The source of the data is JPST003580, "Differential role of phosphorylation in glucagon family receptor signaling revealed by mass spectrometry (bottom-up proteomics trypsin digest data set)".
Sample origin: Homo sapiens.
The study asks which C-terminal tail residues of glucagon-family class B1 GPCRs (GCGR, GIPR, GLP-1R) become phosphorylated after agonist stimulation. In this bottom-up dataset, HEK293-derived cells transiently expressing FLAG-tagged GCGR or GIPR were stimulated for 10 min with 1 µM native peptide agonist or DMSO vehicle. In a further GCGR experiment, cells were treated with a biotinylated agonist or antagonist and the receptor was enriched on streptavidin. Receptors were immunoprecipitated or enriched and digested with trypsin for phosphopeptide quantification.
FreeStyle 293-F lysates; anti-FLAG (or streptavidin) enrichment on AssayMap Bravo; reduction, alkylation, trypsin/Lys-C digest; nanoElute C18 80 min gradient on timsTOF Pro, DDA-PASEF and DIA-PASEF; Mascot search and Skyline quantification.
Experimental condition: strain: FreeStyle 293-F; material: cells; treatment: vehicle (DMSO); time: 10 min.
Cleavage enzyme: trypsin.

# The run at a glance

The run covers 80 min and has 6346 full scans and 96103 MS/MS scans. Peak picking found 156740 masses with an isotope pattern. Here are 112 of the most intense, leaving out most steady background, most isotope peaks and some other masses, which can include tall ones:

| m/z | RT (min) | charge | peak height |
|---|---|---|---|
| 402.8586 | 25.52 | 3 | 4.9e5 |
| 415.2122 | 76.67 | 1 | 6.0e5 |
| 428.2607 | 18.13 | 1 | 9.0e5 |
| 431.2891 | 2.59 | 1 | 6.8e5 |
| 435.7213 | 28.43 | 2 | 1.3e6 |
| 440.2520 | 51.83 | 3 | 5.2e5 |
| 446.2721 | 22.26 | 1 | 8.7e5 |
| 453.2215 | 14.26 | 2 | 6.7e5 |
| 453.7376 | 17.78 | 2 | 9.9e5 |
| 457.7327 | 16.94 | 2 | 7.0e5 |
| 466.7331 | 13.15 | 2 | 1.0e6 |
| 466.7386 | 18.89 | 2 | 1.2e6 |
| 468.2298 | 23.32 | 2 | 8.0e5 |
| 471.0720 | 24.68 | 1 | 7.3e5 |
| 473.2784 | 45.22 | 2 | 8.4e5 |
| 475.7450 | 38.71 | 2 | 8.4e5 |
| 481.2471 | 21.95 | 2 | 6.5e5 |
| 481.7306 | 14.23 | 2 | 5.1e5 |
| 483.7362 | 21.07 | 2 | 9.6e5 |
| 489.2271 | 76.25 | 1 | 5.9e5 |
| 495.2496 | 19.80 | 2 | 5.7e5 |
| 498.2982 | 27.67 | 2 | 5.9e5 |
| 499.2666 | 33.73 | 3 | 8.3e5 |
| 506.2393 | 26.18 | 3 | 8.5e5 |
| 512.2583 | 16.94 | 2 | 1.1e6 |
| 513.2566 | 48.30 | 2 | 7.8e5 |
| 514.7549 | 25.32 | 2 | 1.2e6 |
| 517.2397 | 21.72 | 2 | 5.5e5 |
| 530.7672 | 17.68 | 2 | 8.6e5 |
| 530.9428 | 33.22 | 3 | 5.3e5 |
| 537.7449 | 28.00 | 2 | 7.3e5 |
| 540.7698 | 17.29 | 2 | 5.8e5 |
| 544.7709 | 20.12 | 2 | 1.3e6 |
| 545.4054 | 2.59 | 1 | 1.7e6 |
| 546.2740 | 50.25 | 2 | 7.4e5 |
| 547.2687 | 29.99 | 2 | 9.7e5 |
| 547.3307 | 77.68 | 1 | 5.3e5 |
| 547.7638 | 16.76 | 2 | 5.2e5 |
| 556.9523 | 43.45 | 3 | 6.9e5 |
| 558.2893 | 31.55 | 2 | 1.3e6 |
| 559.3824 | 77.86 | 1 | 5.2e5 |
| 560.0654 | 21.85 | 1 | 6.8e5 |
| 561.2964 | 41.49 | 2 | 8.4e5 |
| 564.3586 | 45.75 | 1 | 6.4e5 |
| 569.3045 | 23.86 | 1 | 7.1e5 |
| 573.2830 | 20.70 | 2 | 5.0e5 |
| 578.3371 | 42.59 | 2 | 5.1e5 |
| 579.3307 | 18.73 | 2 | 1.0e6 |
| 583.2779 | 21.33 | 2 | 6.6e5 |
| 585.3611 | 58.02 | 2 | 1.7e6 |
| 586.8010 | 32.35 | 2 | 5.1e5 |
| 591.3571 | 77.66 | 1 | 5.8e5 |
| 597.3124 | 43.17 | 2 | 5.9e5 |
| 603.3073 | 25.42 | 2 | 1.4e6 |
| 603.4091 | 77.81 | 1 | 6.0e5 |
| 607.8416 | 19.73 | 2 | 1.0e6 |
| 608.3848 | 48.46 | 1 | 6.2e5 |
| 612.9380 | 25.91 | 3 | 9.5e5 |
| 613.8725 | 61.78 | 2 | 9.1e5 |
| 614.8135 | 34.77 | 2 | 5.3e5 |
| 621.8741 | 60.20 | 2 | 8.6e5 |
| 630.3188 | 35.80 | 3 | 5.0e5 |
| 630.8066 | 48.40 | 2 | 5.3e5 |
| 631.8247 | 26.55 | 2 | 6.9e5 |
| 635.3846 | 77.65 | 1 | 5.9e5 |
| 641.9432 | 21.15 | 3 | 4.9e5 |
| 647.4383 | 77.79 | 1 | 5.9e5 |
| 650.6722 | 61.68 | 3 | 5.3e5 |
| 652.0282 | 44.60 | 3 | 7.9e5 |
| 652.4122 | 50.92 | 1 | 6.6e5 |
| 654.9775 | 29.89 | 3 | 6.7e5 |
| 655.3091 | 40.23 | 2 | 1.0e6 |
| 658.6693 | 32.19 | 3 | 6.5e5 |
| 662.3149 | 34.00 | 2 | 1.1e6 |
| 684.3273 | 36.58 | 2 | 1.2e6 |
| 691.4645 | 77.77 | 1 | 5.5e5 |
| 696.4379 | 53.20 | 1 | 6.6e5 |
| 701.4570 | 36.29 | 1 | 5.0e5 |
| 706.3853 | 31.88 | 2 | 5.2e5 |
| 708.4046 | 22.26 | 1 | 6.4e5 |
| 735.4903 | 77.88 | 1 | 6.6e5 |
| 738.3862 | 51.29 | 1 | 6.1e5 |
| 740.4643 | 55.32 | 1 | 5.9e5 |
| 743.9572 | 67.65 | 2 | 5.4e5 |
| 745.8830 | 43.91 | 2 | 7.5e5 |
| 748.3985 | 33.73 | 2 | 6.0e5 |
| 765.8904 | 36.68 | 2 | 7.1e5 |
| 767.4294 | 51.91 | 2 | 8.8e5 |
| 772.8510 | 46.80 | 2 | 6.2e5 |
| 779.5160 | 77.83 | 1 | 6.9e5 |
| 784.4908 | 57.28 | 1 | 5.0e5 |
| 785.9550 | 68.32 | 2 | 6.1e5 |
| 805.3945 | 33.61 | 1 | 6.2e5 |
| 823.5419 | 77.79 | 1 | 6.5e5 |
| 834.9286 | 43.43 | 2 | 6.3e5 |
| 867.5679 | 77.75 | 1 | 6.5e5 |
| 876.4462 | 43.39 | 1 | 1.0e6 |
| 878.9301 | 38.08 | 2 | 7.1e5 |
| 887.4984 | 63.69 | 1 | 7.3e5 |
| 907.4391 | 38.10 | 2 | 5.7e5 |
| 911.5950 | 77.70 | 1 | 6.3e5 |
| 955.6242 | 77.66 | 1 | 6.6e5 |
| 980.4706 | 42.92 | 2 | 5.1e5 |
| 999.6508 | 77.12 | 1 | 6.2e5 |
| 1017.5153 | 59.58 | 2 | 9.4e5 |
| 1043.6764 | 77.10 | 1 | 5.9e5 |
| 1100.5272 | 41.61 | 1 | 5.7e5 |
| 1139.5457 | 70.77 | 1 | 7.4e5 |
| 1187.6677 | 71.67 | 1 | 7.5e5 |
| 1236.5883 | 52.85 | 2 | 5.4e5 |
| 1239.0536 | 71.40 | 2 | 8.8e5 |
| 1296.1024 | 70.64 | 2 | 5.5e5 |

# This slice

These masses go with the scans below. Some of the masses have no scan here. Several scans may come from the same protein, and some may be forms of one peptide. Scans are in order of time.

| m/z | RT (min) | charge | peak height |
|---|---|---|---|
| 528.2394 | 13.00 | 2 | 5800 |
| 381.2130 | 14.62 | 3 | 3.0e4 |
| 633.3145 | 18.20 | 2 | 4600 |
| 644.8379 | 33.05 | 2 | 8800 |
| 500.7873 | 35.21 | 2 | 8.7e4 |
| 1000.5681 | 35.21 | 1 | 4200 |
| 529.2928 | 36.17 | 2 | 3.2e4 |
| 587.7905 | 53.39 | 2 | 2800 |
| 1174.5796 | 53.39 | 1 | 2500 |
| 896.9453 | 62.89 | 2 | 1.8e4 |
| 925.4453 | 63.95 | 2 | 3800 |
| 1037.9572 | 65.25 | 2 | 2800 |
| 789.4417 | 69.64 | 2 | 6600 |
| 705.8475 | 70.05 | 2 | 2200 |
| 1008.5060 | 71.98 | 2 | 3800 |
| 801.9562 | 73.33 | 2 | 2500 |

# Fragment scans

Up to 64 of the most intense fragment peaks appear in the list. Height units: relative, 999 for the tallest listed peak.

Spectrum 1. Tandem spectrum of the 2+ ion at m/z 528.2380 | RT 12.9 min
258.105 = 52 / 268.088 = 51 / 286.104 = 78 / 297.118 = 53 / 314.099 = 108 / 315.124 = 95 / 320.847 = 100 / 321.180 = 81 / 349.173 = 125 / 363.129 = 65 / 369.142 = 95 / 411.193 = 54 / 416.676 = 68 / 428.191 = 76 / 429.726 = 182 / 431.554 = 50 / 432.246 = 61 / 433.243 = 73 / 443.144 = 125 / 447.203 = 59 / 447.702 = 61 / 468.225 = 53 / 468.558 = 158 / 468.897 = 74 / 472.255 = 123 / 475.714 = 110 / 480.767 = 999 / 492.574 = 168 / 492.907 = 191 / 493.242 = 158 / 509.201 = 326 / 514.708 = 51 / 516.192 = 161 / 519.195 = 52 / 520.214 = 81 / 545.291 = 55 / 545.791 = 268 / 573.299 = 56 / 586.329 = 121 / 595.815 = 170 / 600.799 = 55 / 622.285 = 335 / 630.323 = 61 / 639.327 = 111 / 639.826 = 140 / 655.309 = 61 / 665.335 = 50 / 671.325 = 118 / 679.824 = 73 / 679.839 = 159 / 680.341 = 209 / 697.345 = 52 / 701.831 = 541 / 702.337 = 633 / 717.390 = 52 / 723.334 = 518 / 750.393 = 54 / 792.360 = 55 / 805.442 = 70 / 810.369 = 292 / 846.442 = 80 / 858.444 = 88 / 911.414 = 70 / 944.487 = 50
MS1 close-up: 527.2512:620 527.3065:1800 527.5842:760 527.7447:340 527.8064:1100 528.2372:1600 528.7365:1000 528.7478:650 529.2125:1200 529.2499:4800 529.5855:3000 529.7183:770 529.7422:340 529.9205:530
Best hit: GSTSTIC[+57.0215]SDK (prob. 0.99)
Source protein: Sodium/potassium-transporting ATPase subunit alpha-1 (ATP1A1, P05023) (or a close relative)
Assigned peaks:
258.105 = 52 (?) / 268.088 = 51 (?) / 286.104 = 78 (?) / 297.118 = 53 (?) / 314.099 = 108 (?) / 315.124 = 95 (b4-H2O) / 320.847 = 100 (?) / 321.180 = 81 (?) / 349.173 = 125 (y3) / 363.129 = 65 (?) / 369.142 = 95 (?) / 411.193 = 54 (?) / 416.676 = 68 (?) / 428.191 = 76 (?) / 429.726 = 182 (?) / 431.554 = 50 (?) / 432.246 = 61 (?) / 433.243 = 73 (?) / 443.144 = 125 (?) / 447.203 = 59 (y8-H2O^2+) / 447.702 = 61 (y8-NH3^2+) / 468.225 = 53 (?) / 468.558 = 158 (?) / 468.897 = 74 (?) / 472.255 = 123 (?) / 475.714 = 110 (?) / 480.767 = 999 (?) / 492.574 = 168 (?) / 492.907 = 191 (?) / 493.242 = 158 (?) / 509.201 = 326 (y4) / 514.708 = 51 (?) / 516.192 = 161 (?) / 519.195 = 52 (?) / 520.214 = 81 (?) / 545.291 = 55 (?) / 545.791 = 268 (?) / 573.299 = 56 (?) / 586.329 = 121 (?) / 595.815 = 170 (?) / 600.799 = 55 (?) / 622.285 = 335 (y5) / 630.323 = 61 (?) / 639.327 = 111 (?) / 639.826 = 140 (?) / 655.309 = 61 (?) / 665.335 = 50 (?) / 671.325 = 118 (?) / 679.824 = 73 (?) / 679.839 = 159 (?) / 680.341 = 209 (?) / 697.345 = 52 (?) / 701.831 = 541 (?) / 702.337 = 633 (?) / 717.390 = 52 (?) / 723.334 = 518 (y6) / 750.393 = 54 (?) / 792.360 = 55 (y7-H2O) / 805.442 = 70 (?) / 810.369 = 292 (y7) / 846.442 = 80 (?) / 858.444 = 88 (?) / 911.414 = 70 (y8) / 944.487 = 50 (?)

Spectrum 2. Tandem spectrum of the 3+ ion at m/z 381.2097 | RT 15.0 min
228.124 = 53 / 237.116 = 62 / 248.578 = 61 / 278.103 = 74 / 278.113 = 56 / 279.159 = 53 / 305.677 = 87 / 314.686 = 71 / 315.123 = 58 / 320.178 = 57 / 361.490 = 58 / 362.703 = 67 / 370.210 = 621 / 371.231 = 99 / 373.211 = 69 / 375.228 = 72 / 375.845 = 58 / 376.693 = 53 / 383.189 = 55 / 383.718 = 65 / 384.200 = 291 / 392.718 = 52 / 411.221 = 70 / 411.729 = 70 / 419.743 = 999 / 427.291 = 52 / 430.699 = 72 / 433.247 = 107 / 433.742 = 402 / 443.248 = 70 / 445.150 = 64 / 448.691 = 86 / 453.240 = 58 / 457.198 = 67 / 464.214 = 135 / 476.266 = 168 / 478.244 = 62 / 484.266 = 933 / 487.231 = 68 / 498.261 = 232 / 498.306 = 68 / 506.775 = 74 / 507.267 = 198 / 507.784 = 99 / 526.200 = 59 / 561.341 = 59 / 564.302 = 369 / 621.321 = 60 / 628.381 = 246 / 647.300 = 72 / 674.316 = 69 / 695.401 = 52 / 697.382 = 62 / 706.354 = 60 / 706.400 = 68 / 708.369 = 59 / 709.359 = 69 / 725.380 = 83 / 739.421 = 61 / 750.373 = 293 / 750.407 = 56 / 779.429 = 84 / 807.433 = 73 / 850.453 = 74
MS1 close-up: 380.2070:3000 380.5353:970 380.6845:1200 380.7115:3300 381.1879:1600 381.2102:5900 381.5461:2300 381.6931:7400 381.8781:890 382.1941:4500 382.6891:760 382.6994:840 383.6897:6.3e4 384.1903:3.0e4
Best hit: no confident match

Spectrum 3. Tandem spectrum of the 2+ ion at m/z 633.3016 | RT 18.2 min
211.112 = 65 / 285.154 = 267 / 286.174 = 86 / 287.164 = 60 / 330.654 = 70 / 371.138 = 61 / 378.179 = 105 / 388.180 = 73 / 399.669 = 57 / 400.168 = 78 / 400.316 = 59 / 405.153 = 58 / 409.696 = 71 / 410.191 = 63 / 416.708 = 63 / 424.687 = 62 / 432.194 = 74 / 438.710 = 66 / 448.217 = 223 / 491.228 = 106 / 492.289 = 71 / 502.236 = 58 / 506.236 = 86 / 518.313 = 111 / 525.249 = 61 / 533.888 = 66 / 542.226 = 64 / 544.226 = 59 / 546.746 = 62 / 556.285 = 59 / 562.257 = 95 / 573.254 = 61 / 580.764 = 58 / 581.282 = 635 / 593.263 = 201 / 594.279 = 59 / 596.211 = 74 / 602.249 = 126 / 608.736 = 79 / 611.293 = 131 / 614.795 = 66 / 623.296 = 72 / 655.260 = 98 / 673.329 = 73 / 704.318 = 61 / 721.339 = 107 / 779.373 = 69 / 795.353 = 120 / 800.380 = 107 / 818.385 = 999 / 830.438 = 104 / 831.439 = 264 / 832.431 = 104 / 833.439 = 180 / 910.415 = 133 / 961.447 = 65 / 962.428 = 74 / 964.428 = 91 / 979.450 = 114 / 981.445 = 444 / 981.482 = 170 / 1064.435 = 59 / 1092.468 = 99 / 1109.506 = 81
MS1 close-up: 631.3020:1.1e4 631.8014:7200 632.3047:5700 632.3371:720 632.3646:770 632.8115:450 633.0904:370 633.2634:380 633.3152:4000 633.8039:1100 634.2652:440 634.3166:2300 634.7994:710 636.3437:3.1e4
Best hit: [+57.0215]-VQYPQSQAC[+57.0215]K (prob. 0.85) / other (prob. 0.15)
Source protein: Cytoplasmic dynein 1 heavy chain 1 (DYNC1H1, Q14204)
Assigned peaks:
211.112 = 65 (?) / 285.154 = 267 (b2) / 286.174 = 86 (?) / 287.164 = 60 (?) / 330.654 = 70 (?) / 371.138 = 61 (?) / 378.179 = 105 (y3) / 388.180 = 73 (?) / 399.669 = 57 (?) / 400.168 = 78 (?) / 400.316 = 59 (?) / 405.153 = 58 (?) / 409.696 = 71 (y7^2+) / 410.191 = 63 (?) / 416.708 = 63 (?) / 424.687 = 62 (?) / 432.194 = 74 (?) / 438.710 = 66 (?) / 448.217 = 223 (b3) / 491.228 = 106 (y8^2+) / 492.289 = 71 (?) / 502.236 = 58 (?) / 506.236 = 86 (y4) / 518.313 = 111 (?) / 525.249 = 61 (?) / 533.888 = 66 (?) / 542.226 = 64 (?) / 544.226 = 59 (?) / 546.746 = 62 (y9-NH3^2+) / 556.285 = 59 (?) / 562.257 = 95 (?) / 573.254 = 61 (?) / 580.764 = 58 (?) / 581.282 = 635 (?) / 593.263 = 201 (y5) / 594.279 = 59 (?) / 596.211 = 74 (?) / 602.249 = 126 (?) / 608.736 = 79 (?) / 611.293 = 131 (?) / 614.795 = 66 (?) / 623.296 = 72 (?) / 655.260 = 98 (?) / 673.329 = 73 (b5) / 704.318 = 61 (?) / 721.339 = 107 (y6) / 779.373 = 69 (?) / 795.353 = 120 (?) / 800.380 = 107 (y7-H2O) / 818.385 = 999 (y7) / 830.438 = 104 (?) / 831.439 = 264 (?) / 832.431 = 104 (?) / 833.439 = 180 (?) / 910.415 = 133 (?) / 961.447 = 65 (?) / 962.428 = 74 (?) / 964.428 = 91 (y8-NH3) / 979.450 = 114 (?) / 981.445 = 444 (y8) / 981.482 = 170 (?) / 1064.435 = 59 (?) / 1092.468 = 99 (y9-NH3) / 1109.506 = 81 (y9)

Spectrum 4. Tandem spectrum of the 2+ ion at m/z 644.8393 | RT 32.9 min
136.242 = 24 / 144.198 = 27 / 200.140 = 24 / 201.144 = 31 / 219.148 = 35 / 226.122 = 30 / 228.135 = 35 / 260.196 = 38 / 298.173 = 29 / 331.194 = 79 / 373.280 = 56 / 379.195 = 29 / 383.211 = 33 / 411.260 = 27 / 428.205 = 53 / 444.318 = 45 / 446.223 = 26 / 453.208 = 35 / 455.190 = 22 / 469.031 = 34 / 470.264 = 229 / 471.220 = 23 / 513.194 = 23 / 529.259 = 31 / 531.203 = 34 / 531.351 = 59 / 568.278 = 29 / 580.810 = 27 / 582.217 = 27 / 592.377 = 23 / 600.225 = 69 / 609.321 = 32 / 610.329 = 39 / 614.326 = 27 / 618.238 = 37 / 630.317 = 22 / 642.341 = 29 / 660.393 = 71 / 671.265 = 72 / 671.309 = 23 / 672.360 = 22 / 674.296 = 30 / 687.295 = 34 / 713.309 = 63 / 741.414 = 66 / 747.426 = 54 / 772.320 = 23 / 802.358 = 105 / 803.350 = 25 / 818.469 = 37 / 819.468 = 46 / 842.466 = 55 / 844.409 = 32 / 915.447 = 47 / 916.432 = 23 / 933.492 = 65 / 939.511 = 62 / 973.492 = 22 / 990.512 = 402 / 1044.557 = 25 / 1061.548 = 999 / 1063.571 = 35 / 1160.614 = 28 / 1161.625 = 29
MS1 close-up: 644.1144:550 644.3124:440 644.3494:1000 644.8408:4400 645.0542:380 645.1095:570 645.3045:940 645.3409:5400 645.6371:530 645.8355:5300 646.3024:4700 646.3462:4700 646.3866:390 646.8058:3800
Best hit: no peptide assigned

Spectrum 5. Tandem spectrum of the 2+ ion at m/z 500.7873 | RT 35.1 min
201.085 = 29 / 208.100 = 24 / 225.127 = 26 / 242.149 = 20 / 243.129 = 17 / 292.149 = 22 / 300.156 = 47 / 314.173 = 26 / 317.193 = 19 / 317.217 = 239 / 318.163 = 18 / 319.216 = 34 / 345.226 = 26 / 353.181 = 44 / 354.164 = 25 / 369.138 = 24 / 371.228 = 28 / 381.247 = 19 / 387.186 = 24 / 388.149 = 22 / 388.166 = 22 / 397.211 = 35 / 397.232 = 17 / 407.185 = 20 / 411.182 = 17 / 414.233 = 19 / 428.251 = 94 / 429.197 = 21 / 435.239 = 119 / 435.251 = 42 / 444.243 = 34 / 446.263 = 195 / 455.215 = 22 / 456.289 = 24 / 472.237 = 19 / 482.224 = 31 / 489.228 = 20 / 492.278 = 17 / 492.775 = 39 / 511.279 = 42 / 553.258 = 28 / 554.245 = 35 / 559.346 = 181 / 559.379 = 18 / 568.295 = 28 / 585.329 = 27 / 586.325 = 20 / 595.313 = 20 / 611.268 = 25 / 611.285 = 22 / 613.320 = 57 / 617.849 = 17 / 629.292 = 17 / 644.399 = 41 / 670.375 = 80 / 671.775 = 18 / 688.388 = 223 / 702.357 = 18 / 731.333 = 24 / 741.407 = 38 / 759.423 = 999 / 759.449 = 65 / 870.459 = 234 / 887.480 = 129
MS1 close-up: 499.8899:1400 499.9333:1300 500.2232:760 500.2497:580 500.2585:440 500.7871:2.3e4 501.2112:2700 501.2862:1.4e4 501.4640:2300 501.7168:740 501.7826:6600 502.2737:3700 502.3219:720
Best hit: LQAEIEGLK (prob. 0.99)
Source protein: Keratin, type II cytoskeletal 8 (KRT8, P05787) (or a close relative)
Assigned peaks:
201.085 = 29 (internal AE) / 208.100 = 24 (?) / 225.127 = 26 (?) / 242.149 = 20 (b2) / 243.129 = 17 (?) / 292.149 = 22 (?) / 300.156 = 47 (internal IEG) / 314.173 = 26 (internal AEI) / 317.193 = 19 (?) / 317.217 = 239 (y3) / 318.163 = 18 (?) / 319.216 = 34 (?) / 345.226 = 26 (?) / 353.181 = 44 (?) / 354.164 = 25 (?) / 369.138 = 24 (?) / 371.228 = 28 (?) / 381.247 = 19 (?) / 387.186 = 24 (?) / 388.149 = 22 (?) / 388.166 = 22 (?) / 397.211 = 35 (?) / 397.232 = 17 (?) / 407.185 = 20 (?) / 411.182 = 17 (?) / 414.233 = 19 (?) / 428.251 = 94 (y4-H2O) / 429.197 = 21 (internal EIEG) / 435.239 = 119 (y8-H2O^2+) / 435.251 = 42 (?) / 444.243 = 34 (y8^2+) / 446.263 = 195 (y4) / 455.215 = 22 (?) / 456.289 = 24 (?) / 472.237 = 19 (?) / 482.224 = 31 (?) / 489.228 = 20 (?) / 492.278 = 17 (p-NH3^2+) / 492.775 = 39 (?) / 511.279 = 42 (?) / 553.258 = 28 (?) / 554.245 = 35 (?) / 559.346 = 181 (y5) / 559.379 = 18 (?) / 568.295 = 28 (?) / 585.329 = 27 (?) / 586.325 = 20 (?) / 595.313 = 20 (?) / 611.268 = 25 (?) / 611.285 = 22 (?) / 613.320 = 57 (?) / 617.849 = 17 (?) / 629.292 = 17 (?) / 644.399 = 41 (?) / 670.375 = 80 (y6-H2O) / 671.775 = 18 (?) / 688.388 = 223 (y6) / 702.357 = 18 (?) / 731.333 = 24 (?) / 741.407 = 38 (y7-H2O) / 759.423 = 999 (y7) / 759.449 = 65 (?) / 870.459 = 234 (y8-NH3) / 887.480 = 129 (y8)

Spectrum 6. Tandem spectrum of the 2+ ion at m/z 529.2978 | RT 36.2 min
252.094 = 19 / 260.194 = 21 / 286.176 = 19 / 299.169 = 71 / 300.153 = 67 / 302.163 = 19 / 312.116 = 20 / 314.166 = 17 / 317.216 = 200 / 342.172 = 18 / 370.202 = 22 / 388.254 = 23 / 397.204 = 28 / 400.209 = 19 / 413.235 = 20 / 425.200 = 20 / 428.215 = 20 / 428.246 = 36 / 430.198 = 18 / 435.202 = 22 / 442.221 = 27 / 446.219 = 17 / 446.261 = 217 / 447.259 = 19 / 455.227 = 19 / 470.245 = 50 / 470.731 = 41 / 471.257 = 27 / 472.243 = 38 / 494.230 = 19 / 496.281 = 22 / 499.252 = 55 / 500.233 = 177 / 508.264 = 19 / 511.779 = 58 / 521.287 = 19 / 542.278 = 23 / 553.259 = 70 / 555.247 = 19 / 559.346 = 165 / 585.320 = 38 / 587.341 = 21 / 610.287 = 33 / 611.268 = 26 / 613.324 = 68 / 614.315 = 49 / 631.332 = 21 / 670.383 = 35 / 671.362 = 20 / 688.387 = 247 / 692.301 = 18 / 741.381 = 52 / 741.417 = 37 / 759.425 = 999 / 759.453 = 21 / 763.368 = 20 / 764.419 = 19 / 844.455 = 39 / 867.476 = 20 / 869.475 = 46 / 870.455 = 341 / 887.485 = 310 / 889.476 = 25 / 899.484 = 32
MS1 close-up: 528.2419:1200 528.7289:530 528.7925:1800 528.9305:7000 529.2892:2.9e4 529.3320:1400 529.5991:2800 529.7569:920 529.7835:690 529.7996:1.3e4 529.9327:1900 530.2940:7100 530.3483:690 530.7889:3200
Compared with scan 5, this peptide measures about 57.02 Da heavier. Recurring here: that scan's y3, y4, y5, y6, y7 and y8. Shifted by that mass: scan 5's b2 to 299.169.
Best hit: [+57.0215]-LQAEIEGLK (prob. 0.90)
Source protein: Keratin, type II cytoskeletal 8 (KRT8, P05787) (or a close relative)
Assigned peaks:
252.094 = 19 (?) / 260.194 = 21 (y2) / 286.176 = 19 (?) / 299.169 = 71 (b2) / 300.153 = 67 (internal IEG) / 302.163 = 19 (?) / 312.116 = 20 (?) / 314.166 = 17 (?) / 317.216 = 200 (y3) / 342.172 = 18 (?) / 370.202 = 22 (b3) / 388.254 = 23 (?) / 397.204 = 28 (?) / 400.209 = 19 (?) / 413.235 = 20 (?) / 425.200 = 20 (?) / 428.215 = 20 (?) / 428.246 = 36 (y4-H2O) / 430.198 = 18 (?) / 435.202 = 22 (?) / 442.221 = 27 (?) / 446.219 = 17 (?) / 446.261 = 217 (y4) / 447.259 = 19 (?) / 455.227 = 19 (?) / 470.245 = 50 (?) / 470.731 = 41 (?) / 471.257 = 27 (a4) / 472.243 = 38 (?) / 494.230 = 19 (?) / 496.281 = 22 (?) / 499.252 = 55 (b4) / 500.233 = 177 (?) / 508.264 = 19 (?) / 511.779 = 58 (?) / 521.287 = 19 (?) / 542.278 = 23 (?) / 553.259 = 70 (?) / 555.247 = 19 (?) / 559.346 = 165 (y5) / 585.320 = 38 (?) / 587.341 = 21 (?) / 610.287 = 33 (?) / 611.268 = 26 (?) / 613.324 = 68 (?) / 614.315 = 49 (?) / 631.332 = 21 (?) / 670.383 = 35 (y6-H2O) / 671.362 = 20 (y6-NH3) / 688.387 = 247 (y6) / 692.301 = 18 (?) / 741.381 = 52 (b6) / 741.417 = 37 (y7-H2O) / 759.425 = 999 (y7) / 759.453 = 21 (?) / 763.368 = 20 (?) / 764.419 = 19 (?) / 844.455 = 39 (?) / 867.476 = 20 (?) / 869.475 = 46 (y8-H2O) / 870.455 = 341 (y8-NH3) / 887.485 = 310 (y8) / 889.476 = 25 (?) / 899.484 = 32 (?)

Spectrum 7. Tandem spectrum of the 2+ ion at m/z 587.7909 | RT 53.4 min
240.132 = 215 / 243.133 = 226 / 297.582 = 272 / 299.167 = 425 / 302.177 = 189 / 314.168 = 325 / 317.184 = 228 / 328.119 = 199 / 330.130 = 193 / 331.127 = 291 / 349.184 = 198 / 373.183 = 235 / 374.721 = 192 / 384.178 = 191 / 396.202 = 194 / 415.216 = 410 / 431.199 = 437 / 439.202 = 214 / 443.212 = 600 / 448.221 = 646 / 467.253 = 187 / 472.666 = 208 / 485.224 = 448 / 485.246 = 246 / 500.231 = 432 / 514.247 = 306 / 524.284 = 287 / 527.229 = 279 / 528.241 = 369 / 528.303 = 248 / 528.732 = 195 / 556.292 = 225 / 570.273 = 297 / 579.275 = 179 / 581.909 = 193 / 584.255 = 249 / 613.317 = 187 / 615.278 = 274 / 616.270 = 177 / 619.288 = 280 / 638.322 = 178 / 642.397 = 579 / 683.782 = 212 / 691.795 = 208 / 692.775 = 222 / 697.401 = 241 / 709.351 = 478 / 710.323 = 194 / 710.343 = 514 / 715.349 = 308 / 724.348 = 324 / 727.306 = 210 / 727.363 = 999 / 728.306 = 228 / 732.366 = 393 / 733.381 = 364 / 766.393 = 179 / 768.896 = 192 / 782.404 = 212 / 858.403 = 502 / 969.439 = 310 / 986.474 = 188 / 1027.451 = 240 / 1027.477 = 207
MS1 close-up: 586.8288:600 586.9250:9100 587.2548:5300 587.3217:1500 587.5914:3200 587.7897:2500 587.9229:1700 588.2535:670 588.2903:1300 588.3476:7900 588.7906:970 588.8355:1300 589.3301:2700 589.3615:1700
Best hit: LEAELGNMQGL (prob. 0.99)
Source protein: Keratin, type II cytoskeletal 8 (KRT8, P05787) (or a close relative)
Assigned peaks:
240.132 = 215 (?) / 243.133 = 226 (b2) / 297.582 = 272 (?) / 299.167 = 425 (?) / 302.177 = 189 (?) / 314.168 = 325 (b3) / 317.184 = 228 (y3) / 328.119 = 199 (?) / 330.130 = 193 (internal EAE) / 331.127 = 291 (?) / 349.184 = 198 (?) / 373.183 = 235 (?) / 374.721 = 192 (?) / 384.178 = 191 (?) / 396.202 = 194 (?) / 415.216 = 410 (a4) / 431.199 = 437 (y4-NH3) / 439.202 = 214 (?) / 443.212 = 600 (b4) / 448.221 = 646 (y4) / 467.253 = 187 (?) / 472.666 = 208 (?) / 485.224 = 448 (?) / 485.246 = 246 (?) / 500.231 = 432 (?) / 514.247 = 306 (?) / 524.284 = 287 (?) / 527.229 = 279 (?) / 528.241 = 369 (?) / 528.303 = 248 (a5) / 528.732 = 195 (?) / 556.292 = 225 (b5) / 570.273 = 297 (?) / 579.275 = 179 (p-NH3^2+) / 581.909 = 193 (?) / 584.255 = 249 (?) / 613.317 = 187 (b6) / 615.278 = 274 (?) / 616.270 = 177 (?) / 619.288 = 280 (y6) / 638.322 = 178 (?) / 642.397 = 579 (?) / 683.782 = 212 (?) / 691.795 = 208 (?) / 692.775 = 222 (?) / 697.401 = 241 (?) / 709.351 = 478 (b7-H2O) / 710.323 = 194 (?) / 710.343 = 514 (b7-NH3) / 715.349 = 308 (y7-NH3) / 724.348 = 324 (?) / 727.306 = 210 (?) / 727.363 = 999 (b7) / 728.306 = 228 (?) / 732.366 = 393 (y7) / 733.381 = 364 (?) / 766.393 = 179 (?) / 768.896 = 192 (?) / 782.404 = 212 (?) / 858.403 = 502 (b8) / 969.439 = 310 (b9-NH3) / 986.474 = 188 (b9) / 1027.451 = 240 (?) / 1027.477 = 207 (?)

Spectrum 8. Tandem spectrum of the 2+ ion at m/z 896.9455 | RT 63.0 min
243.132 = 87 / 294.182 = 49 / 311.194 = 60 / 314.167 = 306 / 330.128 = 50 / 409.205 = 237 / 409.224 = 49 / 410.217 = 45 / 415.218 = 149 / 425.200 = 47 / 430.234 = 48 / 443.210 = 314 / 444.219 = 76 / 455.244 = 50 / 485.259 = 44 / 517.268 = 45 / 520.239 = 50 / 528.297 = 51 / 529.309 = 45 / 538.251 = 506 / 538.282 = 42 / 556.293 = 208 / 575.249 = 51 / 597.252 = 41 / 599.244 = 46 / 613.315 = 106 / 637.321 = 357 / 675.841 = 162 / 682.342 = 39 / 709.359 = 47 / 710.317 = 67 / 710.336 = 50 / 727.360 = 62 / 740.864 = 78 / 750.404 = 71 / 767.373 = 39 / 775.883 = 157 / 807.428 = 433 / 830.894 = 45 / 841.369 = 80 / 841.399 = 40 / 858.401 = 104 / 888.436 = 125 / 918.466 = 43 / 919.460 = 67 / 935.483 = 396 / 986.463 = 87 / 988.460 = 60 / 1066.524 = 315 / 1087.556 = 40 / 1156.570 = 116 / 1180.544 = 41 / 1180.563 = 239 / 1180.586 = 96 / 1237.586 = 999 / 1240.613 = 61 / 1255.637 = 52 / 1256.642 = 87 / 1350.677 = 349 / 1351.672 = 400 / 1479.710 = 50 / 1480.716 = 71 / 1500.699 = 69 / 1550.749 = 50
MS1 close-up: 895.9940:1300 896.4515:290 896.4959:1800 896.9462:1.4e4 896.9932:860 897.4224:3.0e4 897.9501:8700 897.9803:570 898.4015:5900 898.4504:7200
Against scan 7, the neutral mass is about 618.31 Da heavier. The peaks in common include scan 7's b2, b3, b4, b5, b6, b7, b8 and b9. Moved by the same mass: scan 7's y3 to 935.483 (y8 here), y4 to 1066.524 (y9 here), y6 to 1237.586 (y11 here), y7 to 1350.677 (y12 here).
Best hit: LEAELGNMQGLVEDFK (prob. 0.99)
Source protein: Keratin, type II cytoskeletal 8 (KRT8, P05787) (or a close relative)
Assigned peaks:
243.132 = 87 (b2) / 294.182 = 49 (y2) / 311.194 = 60 (?) / 314.167 = 306 (b3) / 330.128 = 50 (internal EAE) / 409.205 = 237 (y3) / 409.224 = 49 (?) / 410.217 = 45 (?) / 415.218 = 149 (a4) / 425.200 = 47 (b4-H2O) / 430.234 = 48 (?) / 443.210 = 314 (b4) / 444.219 = 76 (?) / 455.244 = 50 (?) / 485.259 = 44 (?) / 517.268 = 45 (?) / 520.239 = 50 (y4-H2O) / 528.297 = 51 (?) / 529.309 = 45 (?) / 538.251 = 506 (y4) / 538.282 = 42 (b5-H2O) / 556.293 = 208 (b5) / 575.249 = 51 (?) / 597.252 = 41 (?) / 599.244 = 46 (?) / 613.315 = 106 (b6) / 637.321 = 357 (y5) / 675.841 = 162 (y12^2+) / 682.342 = 39 (?) / 709.359 = 47 (b7-H2O) / 710.317 = 67 (?) / 710.336 = 50 (b7-NH3) / 727.360 = 62 (b7) / 740.864 = 78 (?) / 750.404 = 71 (y6) / 767.373 = 39 (y14-NH3^2+) / 775.883 = 157 (y14^2+) / 807.428 = 433 (y7) / 830.894 = 45 (?) / 841.369 = 80 (b8-NH3) / 841.399 = 40 (?) / 858.401 = 104 (b8) / 888.436 = 125 (p-NH3^2+) / 918.466 = 43 (y8-NH3) / 919.460 = 67 (?) / 935.483 = 396 (y8) / 986.463 = 87 (b9) / 988.460 = 60 (?) / 1066.524 = 315 (y9) / 1087.556 = 40 (?) / 1156.570 = 116 (b11) / 1180.544 = 41 (?) / 1180.563 = 239 (y10) / 1180.586 = 96 (?) / 1237.586 = 999 (y11) / 1240.613 = 61 (?) / 1255.637 = 52 (b12) / 1256.642 = 87 (?) / 1350.677 = 349 (y12) / 1351.672 = 400 (y12 13C) / 1479.710 = 50 (y13) / 1480.716 = 71 (y13 13C) / 1500.699 = 69 (?) / 1550.749 = 50 (y14)

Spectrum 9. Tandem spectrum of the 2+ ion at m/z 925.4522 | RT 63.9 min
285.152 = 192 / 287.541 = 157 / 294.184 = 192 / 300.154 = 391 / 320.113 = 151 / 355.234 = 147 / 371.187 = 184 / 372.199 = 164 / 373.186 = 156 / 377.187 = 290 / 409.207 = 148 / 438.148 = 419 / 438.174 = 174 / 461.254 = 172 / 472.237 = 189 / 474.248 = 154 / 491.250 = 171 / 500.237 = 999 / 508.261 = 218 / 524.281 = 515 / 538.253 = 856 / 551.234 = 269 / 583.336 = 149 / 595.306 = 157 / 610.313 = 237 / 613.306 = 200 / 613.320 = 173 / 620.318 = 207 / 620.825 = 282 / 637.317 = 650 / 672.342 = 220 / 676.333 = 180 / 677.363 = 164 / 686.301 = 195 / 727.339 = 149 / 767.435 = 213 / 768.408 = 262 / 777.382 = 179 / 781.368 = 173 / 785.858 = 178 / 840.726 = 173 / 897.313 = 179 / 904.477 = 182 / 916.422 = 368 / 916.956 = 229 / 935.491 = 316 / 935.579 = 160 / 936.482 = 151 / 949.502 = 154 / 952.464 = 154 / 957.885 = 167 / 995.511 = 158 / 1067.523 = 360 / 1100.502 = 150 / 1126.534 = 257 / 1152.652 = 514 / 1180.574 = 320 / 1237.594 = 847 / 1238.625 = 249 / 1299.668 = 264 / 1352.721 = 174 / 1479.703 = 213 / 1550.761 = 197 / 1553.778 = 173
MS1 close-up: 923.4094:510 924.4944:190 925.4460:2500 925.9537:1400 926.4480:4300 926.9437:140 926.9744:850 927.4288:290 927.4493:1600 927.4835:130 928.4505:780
Compared with scan 8, the neutral mass is about 57.01 Da heavier. Recurring here: scan 8's y3, y4, y5, y8, y10, y11, y13 and y14. Moved by the same mass: scan 8's b2 to 300.154, b3 to 371.187, b5 to 613.320.
Best hit: [+57.0215]-LEAELGNMQGLVEDFK (prob. 0.70) / other (prob. 0.30)
Source protein: Keratin, type II cytoskeletal 8 (KRT8, P05787) (or a close relative), if the peptide is right
Assigned peaks:
285.152 = 192 (?) / 287.541 = 157 (?) / 294.184 = 192 (y2) / 300.154 = 391 (b2) / 320.113 = 151 (?) / 355.234 = 147 (?) / 371.187 = 184 (b3) / 372.199 = 164 (?) / 373.186 = 156 (?) / 377.187 = 290 (?) / 409.207 = 148 (y3) / 438.148 = 419 (?) / 438.174 = 174 (?) / 461.254 = 172 (?) / 472.237 = 189 (?) / 474.248 = 154 (?) / 491.250 = 171 (?) / 500.237 = 999 (b4) / 508.261 = 218 (?) / 524.281 = 515 (?) / 538.253 = 856 (y4) / 551.234 = 269 (?) / 583.336 = 149 (?) / 595.306 = 157 (b5-H2O) / 610.313 = 237 (?) / 613.306 = 200 (?) / 613.320 = 173 (b5) / 620.318 = 207 (?) / 620.825 = 282 (?) / 637.317 = 650 (y5) / 672.342 = 220 (?) / 676.333 = 180 (?) / 677.363 = 164 (?) / 686.301 = 195 (?) / 727.339 = 149 (?) / 767.435 = 213 (?) / 768.408 = 262 (?) / 777.382 = 179 (?) / 781.368 = 173 (?) / 785.858 = 178 (?) / 840.726 = 173 (?) / 897.313 = 179 (?) / 904.477 = 182 (?) / 916.422 = 368 (?) / 916.956 = 229 (p-NH3^2+) / 935.491 = 316 (y8) / 935.579 = 160 (?) / 936.482 = 151 (?) / 949.502 = 154 (?) / 952.464 = 154 (?) / 957.885 = 167 (?) / 995.511 = 158 (?) / 1067.523 = 360 (?) / 1100.502 = 150 (b10) / 1126.534 = 257 (?) / 1152.652 = 514 (?) / 1180.574 = 320 (y10) / 1237.594 = 847 (y11) / 1238.625 = 249 (?) / 1299.668 = 264 (?) / 1352.721 = 174 (?) / 1479.703 = 213 (y13) / 1550.761 = 197 (y14) / 1553.778 = 173 (?)

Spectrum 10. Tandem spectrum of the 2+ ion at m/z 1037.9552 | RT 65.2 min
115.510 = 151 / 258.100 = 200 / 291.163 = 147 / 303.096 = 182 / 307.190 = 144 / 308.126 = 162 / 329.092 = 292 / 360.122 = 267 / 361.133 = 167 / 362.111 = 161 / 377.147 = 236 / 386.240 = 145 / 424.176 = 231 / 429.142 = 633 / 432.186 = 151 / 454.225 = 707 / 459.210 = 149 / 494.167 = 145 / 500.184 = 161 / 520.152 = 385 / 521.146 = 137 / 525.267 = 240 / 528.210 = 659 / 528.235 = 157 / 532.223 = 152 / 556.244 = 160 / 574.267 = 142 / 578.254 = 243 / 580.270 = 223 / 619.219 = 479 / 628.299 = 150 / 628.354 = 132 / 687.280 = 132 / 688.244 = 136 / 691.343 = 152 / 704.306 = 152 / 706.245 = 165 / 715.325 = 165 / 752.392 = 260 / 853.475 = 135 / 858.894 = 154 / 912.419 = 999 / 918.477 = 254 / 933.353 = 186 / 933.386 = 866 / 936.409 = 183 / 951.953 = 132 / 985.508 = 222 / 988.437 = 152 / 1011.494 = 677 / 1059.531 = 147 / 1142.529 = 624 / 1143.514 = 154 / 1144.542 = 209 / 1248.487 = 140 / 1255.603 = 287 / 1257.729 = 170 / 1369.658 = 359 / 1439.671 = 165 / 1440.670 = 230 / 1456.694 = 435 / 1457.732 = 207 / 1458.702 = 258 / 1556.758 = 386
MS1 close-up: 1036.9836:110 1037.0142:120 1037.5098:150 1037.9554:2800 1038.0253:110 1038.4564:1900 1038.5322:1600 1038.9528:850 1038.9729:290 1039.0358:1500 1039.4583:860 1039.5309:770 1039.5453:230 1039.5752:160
Best hit: [+42.0106]-MEGC[+57.0215]VSNLMVC[+57.0215]NLAYSGK (prob. 0.99)
Source protein: 26S proteasome non-ATPase regulatory subunit 10 (PSMD10, O75832)
Assigned peaks:
115.510 = 151 (?) / 258.100 = 200 (?) / 291.163 = 147 (y3) / 303.096 = 182 (b2) / 307.190 = 144 (?) / 308.126 = 162 (internal YSG) / 329.092 = 292 (?) / 360.122 = 267 (b3) / 361.133 = 167 (?) / 362.111 = 161 (?) / 377.147 = 236 (?) / 386.240 = 145 (?) / 424.176 = 231 (?) / 429.142 = 633 (?) / 432.186 = 151 (?) / 454.225 = 707 (y4) / 459.210 = 149 (?) / 494.167 = 145 (?) / 500.184 = 161 (?) / 520.152 = 385 (b4) / 521.146 = 137 (?) / 525.267 = 240 (y5) / 528.210 = 659 (?) / 528.235 = 157 (?) / 532.223 = 152 (?) / 556.244 = 160 (?) / 574.267 = 142 (?) / 578.254 = 243 (?) / 580.270 = 223 (?) / 619.219 = 479 (b5) / 628.299 = 150 (?) / 628.354 = 132 (?) / 687.280 = 132 (?) / 688.244 = 136 (b6-H2O) / 691.343 = 152 (?) / 704.306 = 152 (?) / 706.245 = 165 (b6) / 715.325 = 165 (?) / 752.392 = 260 (y7) / 853.475 = 135 (?) / 858.894 = 154 (?) / 912.419 = 999 (y8) / 918.477 = 254 (?) / 933.353 = 186 (?) / 933.386 = 866 (b8) / 936.409 = 183 (?) / 951.953 = 132 (?) / 985.508 = 222 (?) / 988.437 = 152 (?) / 1011.494 = 677 (y9) / 1059.531 = 147 (?) / 1142.529 = 624 (y10) / 1143.514 = 154 (?) / 1144.542 = 209 (?) / 1248.487 = 140 (?) / 1255.603 = 287 (y11) / 1257.729 = 170 (?) / 1369.658 = 359 (y12) / 1439.671 = 165 (y13-NH3) / 1440.670 = 230 (y13-NH3 13C) / 1456.694 = 435 (y13) / 1457.732 = 207 (?) / 1458.702 = 258 (?) / 1556.758 = 386 (?)

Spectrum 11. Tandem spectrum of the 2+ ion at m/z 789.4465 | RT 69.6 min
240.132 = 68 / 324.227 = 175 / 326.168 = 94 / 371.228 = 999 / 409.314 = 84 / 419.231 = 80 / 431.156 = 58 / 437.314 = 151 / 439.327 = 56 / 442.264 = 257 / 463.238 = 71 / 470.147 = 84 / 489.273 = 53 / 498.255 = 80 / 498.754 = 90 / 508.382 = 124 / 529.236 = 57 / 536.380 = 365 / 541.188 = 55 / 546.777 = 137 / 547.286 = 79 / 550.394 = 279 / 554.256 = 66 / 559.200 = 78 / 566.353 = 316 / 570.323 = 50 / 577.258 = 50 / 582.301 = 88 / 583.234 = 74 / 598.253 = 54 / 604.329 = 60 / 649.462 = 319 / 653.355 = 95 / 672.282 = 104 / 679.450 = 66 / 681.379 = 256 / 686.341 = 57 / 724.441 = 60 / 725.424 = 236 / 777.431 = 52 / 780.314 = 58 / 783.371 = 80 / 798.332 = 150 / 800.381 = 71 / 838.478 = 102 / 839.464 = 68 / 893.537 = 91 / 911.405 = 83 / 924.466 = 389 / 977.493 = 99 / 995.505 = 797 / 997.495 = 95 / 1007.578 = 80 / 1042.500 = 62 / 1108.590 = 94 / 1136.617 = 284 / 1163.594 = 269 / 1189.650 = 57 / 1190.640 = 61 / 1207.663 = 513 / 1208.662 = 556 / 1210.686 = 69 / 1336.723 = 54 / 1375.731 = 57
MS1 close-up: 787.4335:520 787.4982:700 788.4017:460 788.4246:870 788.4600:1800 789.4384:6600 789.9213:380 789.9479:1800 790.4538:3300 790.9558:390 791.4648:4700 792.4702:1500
Best hit: LVPLLLEDGGEAPAAL (prob. 0.99)
Source protein: Cytoplasmic dynein 1 heavy chain 1 (DYNC1H1, Q14204)
Assigned peaks:
240.132 = 68 (internal APA) / 324.227 = 175 (internal PLL) / 326.168 = 94 (?) / 371.228 = 999 (y4) / 409.314 = 84 (?) / 419.231 = 80 (?) / 431.156 = 58 (?) / 437.314 = 151 (internal PLLL) / 439.327 = 56 (?) / 442.264 = 257 (y5) / 463.238 = 71 (?) / 470.147 = 84 (?) / 489.273 = 53 (?) / 498.255 = 80 (?) / 498.754 = 90 (?) / 508.382 = 124 (a5) / 529.236 = 57 (?) / 536.380 = 365 (b5) / 541.188 = 55 (?) / 546.777 = 137 (?) / 547.286 = 79 (?) / 550.394 = 279 (?) / 554.256 = 66 (?) / 559.200 = 78 (?) / 566.353 = 316 (internal PLLLE) / 570.323 = 50 (?) / 577.258 = 50 (?) / 582.301 = 88 (?) / 583.234 = 74 (?) / 598.253 = 54 (?) / 604.329 = 60 (?) / 649.462 = 319 (b6) / 653.355 = 95 (?) / 672.282 = 104 (?) / 679.450 = 66 (?) / 681.379 = 256 (internal PLLLED) / 686.341 = 57 (?) / 724.441 = 60 (?) / 725.424 = 236 (?) / 777.431 = 52 (?) / 780.314 = 58 (?) / 783.371 = 80 (?) / 798.332 = 150 (?) / 800.381 = 71 (y9) / 838.478 = 102 (?) / 839.464 = 68 (?) / 893.537 = 91 (b8) / 911.405 = 83 (y10-H2O) / 924.466 = 389 (?) / 977.493 = 99 (?) / 995.505 = 797 (?) / 997.495 = 95 (?) / 1007.578 = 80 (b10) / 1042.500 = 62 (y11) / 1108.590 = 94 (?) / 1136.617 = 284 (b11) / 1163.594 = 269 (?) / 1189.650 = 57 (b12-H2O) / 1190.640 = 61 (?) / 1207.663 = 513 (b12) / 1208.662 = 556 (b12 13C) / 1210.686 = 69 (?) / 1336.723 = 54 (?) / 1375.731 = 57 (b14)

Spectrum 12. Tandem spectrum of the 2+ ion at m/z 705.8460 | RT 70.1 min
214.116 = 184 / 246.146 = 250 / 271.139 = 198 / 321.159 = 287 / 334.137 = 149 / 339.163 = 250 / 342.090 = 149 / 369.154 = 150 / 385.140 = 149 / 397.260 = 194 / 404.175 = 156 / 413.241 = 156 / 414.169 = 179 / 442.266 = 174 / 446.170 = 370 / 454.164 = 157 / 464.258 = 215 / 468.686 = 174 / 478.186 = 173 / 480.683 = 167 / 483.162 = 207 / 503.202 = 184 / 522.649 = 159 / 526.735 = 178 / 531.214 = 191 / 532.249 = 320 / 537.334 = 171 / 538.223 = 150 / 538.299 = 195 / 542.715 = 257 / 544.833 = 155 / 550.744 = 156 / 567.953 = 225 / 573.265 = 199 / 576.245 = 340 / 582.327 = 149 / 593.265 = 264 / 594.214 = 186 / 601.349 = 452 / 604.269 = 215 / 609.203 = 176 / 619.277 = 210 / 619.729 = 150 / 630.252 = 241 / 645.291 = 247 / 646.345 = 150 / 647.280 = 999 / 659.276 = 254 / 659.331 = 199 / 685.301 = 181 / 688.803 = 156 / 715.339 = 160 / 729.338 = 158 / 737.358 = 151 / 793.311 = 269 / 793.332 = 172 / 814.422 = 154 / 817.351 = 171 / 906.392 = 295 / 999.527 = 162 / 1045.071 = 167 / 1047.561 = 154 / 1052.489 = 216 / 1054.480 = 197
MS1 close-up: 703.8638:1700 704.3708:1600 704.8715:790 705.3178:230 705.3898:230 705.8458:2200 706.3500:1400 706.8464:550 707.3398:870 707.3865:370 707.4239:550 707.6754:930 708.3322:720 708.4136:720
Best hit: DAFQNAYLELGGL (prob. 0.99)
Source protein: Sodium/potassium-transporting ATPase subunit alpha-1 (ATP1A1, P05023)
Assigned peaks:
214.116 = 184 (?) / 246.146 = 250 (y3) / 271.139 = 198 (?) / 321.159 = 287 (?) / 334.137 = 149 (b3) / 339.163 = 250 (?) / 342.090 = 149 (?) / 369.154 = 150 (?) / 385.140 = 149 (?) / 397.260 = 194 (?) / 404.175 = 156 (?) / 413.241 = 156 (internal LELG) / 414.169 = 179 (?) / 442.266 = 174 (?) / 446.170 = 370 (?) / 454.164 = 157 (?) / 464.258 = 215 (?) / 468.686 = 174 (?) / 478.186 = 173 (?) / 480.683 = 167 (?) / 483.162 = 207 (?) / 503.202 = 184 (?) / 522.649 = 159 (?) / 526.735 = 178 (?) / 531.214 = 191 (?) / 532.249 = 320 (?) / 537.334 = 171 (?) / 538.223 = 150 (?) / 538.299 = 195 (?) / 542.715 = 257 (?) / 544.833 = 155 (?) / 550.744 = 156 (?) / 567.953 = 225 (?) / 573.265 = 199 (?) / 576.245 = 340 (b5) / 582.327 = 149 (?) / 593.265 = 264 (?) / 594.214 = 186 (?) / 601.349 = 452 (y6) / 604.269 = 215 (?) / 609.203 = 176 (?) / 619.277 = 210 (?) / 619.729 = 150 (?) / 630.252 = 241 (b6-NH3) / 645.291 = 247 (?) / 646.345 = 150 (?) / 647.280 = 999 (b6) / 659.276 = 254 (?) / 659.331 = 199 (?) / 685.301 = 181 (?) / 688.803 = 156 (?) / 715.339 = 160 (?) / 729.338 = 158 (?) / 737.358 = 151 (?) / 793.311 = 269 (b7-NH3) / 793.332 = 172 (?) / 814.422 = 154 (?) / 817.351 = 171 (?) / 906.392 = 295 (b8-NH3) / 999.527 = 162 (?) / 1045.071 = 167 (?) / 1047.561 = 154 (?) / 1052.489 = 216 (b9) / 1054.480 = 197 (?)

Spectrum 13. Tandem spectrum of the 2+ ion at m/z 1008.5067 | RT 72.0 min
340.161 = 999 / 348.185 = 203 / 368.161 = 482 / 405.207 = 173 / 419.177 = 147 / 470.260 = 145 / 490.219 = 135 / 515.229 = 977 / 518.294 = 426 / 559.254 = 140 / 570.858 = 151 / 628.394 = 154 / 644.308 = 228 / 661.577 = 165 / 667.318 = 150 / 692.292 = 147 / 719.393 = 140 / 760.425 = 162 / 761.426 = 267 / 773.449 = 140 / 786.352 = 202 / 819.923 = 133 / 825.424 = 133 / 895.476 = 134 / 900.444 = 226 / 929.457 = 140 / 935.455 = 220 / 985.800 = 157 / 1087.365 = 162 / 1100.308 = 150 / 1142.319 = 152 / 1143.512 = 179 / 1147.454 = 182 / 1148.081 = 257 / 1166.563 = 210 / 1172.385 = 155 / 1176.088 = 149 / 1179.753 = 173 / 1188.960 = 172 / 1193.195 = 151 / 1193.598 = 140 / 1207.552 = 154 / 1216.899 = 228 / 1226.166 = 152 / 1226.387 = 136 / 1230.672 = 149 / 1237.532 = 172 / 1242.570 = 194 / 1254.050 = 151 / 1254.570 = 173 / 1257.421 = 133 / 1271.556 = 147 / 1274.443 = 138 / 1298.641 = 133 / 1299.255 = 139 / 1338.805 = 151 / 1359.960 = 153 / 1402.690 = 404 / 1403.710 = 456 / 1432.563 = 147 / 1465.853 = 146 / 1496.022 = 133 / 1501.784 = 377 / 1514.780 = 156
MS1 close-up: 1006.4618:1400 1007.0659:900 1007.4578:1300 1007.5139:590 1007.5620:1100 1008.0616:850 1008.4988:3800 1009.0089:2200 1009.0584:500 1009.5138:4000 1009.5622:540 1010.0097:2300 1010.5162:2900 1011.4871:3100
Best hit: [+57.0215]-FYFVGDEDLLEIIGNSK (prob. 0.75) / other (prob. 0.25)
Source protein: Cytoplasmic dynein 1 heavy chain 1 (DYNC1H1, Q14204), if the peptide is right
Assigned peaks:
340.161 = 999 (a2) / 348.185 = 203 (y3) / 368.161 = 482 (b2) / 405.207 = 173 (y4) / 419.177 = 147 (?) / 470.260 = 145 (?) / 490.219 = 135 (?) / 515.229 = 977 (b3) / 518.294 = 426 (y5) / 559.254 = 140 (?) / 570.858 = 151 (?) / 628.394 = 154 (?) / 644.308 = 228 (?) / 661.577 = 165 (?) / 667.318 = 150 (?) / 692.292 = 147 (?) / 719.393 = 140 (?) / 760.425 = 162 (y7) / 761.426 = 267 (?) / 773.449 = 140 (?) / 786.352 = 202 (b6) / 819.923 = 133 (?) / 825.424 = 133 (?) / 895.476 = 134 (?) / 900.444 = 226 (?) / 929.457 = 140 (?) / 935.455 = 220 (?) / 985.800 = 157 (?) / 1087.365 = 162 (?) / 1100.308 = 150 (?) / 1142.319 = 152 (?) / 1143.512 = 179 (b9) / 1147.454 = 182 (?) / 1148.081 = 257 (?) / 1166.563 = 210 (?) / 1172.385 = 155 (?) / 1176.088 = 149 (?) / 1179.753 = 173 (?) / 1188.960 = 172 (?) / 1193.195 = 151 (?) / 1193.598 = 140 (?) / 1207.552 = 154 (?) / 1216.899 = 228 (?) / 1226.166 = 152 (?) / 1226.387 = 136 (?) / 1230.672 = 149 (y11) / 1237.532 = 172 (?) / 1242.570 = 194 (?) / 1254.050 = 151 (?) / 1254.570 = 173 (?) / 1257.421 = 133 (?) / 1271.556 = 147 (?) / 1274.443 = 138 (?) / 1298.641 = 133 (?) / 1299.255 = 139 (?) / 1338.805 = 151 (?) / 1359.960 = 153 (?) / 1402.690 = 404 (y13) / 1403.710 = 456 (?) / 1432.563 = 147 (?) / 1465.853 = 146 (?) / 1496.022 = 133 (?) / 1501.784 = 377 (y14) / 1514.780 = 156 (?)

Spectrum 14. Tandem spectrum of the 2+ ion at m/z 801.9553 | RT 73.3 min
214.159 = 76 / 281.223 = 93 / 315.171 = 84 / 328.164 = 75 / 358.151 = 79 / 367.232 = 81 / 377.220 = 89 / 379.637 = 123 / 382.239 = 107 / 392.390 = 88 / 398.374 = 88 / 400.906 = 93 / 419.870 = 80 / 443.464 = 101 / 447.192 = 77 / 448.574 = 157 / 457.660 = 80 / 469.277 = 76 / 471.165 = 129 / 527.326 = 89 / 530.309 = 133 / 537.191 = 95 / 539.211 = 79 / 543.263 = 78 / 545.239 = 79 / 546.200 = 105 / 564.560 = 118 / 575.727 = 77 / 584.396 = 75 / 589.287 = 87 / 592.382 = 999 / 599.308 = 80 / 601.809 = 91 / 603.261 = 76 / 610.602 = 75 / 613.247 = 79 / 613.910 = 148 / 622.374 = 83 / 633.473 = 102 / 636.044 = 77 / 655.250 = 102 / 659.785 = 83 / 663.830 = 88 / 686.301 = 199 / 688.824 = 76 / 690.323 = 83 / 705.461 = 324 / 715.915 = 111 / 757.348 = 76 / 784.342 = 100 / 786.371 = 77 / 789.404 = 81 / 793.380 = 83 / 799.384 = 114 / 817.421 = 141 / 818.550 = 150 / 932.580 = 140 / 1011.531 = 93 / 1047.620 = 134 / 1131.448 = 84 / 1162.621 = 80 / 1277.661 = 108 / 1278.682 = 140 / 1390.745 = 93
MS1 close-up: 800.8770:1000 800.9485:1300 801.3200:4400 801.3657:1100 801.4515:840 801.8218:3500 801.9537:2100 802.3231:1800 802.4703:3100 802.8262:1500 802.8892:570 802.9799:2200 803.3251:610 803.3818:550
Best hit: VLLDDDNLLPLLHL (prob. 0.99)
Source protein: Gamma-tubulin complex component 4 (TUBGCP4, Q9UGJ1)
Assigned peaks:
214.159 = 76 (?) / 281.223 = 93 (?) / 315.171 = 84 (?) / 328.164 = 75 (?) / 358.151 = 79 (?) / 367.232 = 81 (?) / 377.220 = 89 (?) / 379.637 = 123 (?) / 382.239 = 107 (y3) / 392.390 = 88 (?) / 398.374 = 88 (?) / 400.906 = 93 (?) / 419.870 = 80 (?) / 443.464 = 101 (?) / 447.192 = 77 (?) / 448.574 = 157 (?) / 457.660 = 80 (?) / 469.277 = 76 (?) / 471.165 = 129 (?) / 527.326 = 89 (?) / 530.309 = 133 (?) / 537.191 = 95 (?) / 539.211 = 79 (?) / 543.263 = 78 (?) / 545.239 = 79 (?) / 546.200 = 105 (?) / 564.560 = 118 (?) / 575.727 = 77 (?) / 584.396 = 75 (?) / 589.287 = 87 (?) / 592.382 = 999 (y5) / 599.308 = 80 (?) / 601.809 = 91 (?) / 603.261 = 76 (?) / 610.602 = 75 (?) / 613.247 = 79 (?) / 613.910 = 148 (?) / 622.374 = 83 (?) / 633.473 = 102 (?) / 636.044 = 77 (?) / 655.250 = 102 (?) / 659.785 = 83 (?) / 663.830 = 88 (?) / 686.301 = 199 (?) / 688.824 = 76 (?) / 690.323 = 83 (?) / 705.461 = 324 (y6) / 715.915 = 111 (?) / 757.348 = 76 (?) / 784.342 = 100 (?) / 786.371 = 77 (?) / 789.404 = 81 (?) / 793.380 = 83 (?) / 799.384 = 114 (?) / 817.421 = 141 (?) / 818.550 = 150 (y7) / 932.580 = 140 (y8) / 1011.531 = 93 (b9) / 1047.620 = 134 (y9) / 1131.448 = 84 (?) / 1162.621 = 80 (y10) / 1277.661 = 108 (y11) / 1278.682 = 140 (?) / 1390.745 = 93 (y12)

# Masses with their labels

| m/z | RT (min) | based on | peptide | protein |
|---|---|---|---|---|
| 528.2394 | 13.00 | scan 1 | GSTSTIC[+57.0215]SDK | ATP1A1 (or a close relative) |
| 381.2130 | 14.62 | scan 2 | not assigned | - |
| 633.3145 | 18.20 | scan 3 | [+57.0215]-VQYPQSQAC[+57.0215]K | DYNC1H1 |
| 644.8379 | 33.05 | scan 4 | not assigned | - |
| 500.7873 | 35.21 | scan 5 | LQAEIEGLK | KRT8 (or a close relative) |
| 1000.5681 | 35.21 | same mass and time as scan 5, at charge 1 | LQAEIEGLK | KRT8 (or a close relative) |
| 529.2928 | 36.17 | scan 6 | [+57.0215]-LQAEIEGLK | KRT8 (or a close relative) |
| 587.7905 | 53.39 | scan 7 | LEAELGNMQGL | KRT8 (or a close relative) |
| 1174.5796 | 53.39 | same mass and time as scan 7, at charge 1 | LEAELGNMQGL | KRT8 (or a close relative) |
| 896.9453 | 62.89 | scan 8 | LEAELGNMQGLVEDFK | KRT8 (or a close relative) |
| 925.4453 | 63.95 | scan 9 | [+57.0215]-LEAELGNMQGLVEDFK (uncertain) | KRT8 (or a close relative), if the peptide is right |
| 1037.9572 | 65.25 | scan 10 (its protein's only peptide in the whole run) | [+42.0106]-MEGC[+57.0215]VSNLMVC[+57.0215]NLAYSGK | PSMD10 (rests on one peptide) |
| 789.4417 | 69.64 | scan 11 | LVPLLLEDGGEAPAAL | DYNC1H1 |
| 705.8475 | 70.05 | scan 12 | DAFQNAYLELGGL | ATP1A1 |
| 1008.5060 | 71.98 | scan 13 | [+57.0215]-FYFVGDEDLLEIIGNSK (uncertain) | DYNC1H1, if the peptide is right |
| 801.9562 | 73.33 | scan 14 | VLLDDDNLLPLLHL | TUBGCP4 |

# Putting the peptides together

- Scans 1 and 12: 2 peptides of Sodium/potassium-transporting ATPase subunit alpha-1 (ATP1A1, P05023). These scans cover residues 368-377 and 536-548 of its 1023 residues. 1 of the peptides could also come from a close relative.
- Scans 3 and 11: 2 peptides of Cytoplasmic dynein 1 heavy chain 1 (DYNC1H1, Q14204). These scans cover residues 37-52 and 625-634 of its 4646 residues. Scan 13 may belong here too.
- Scans 5, 6, 7 and 8: 3 peptides of Keratin, type II cytoskeletal 8 (KRT8, P05787). These scans cover residues 161-176 and 317-325 of its 483 residues. Scan 9 may belong here too.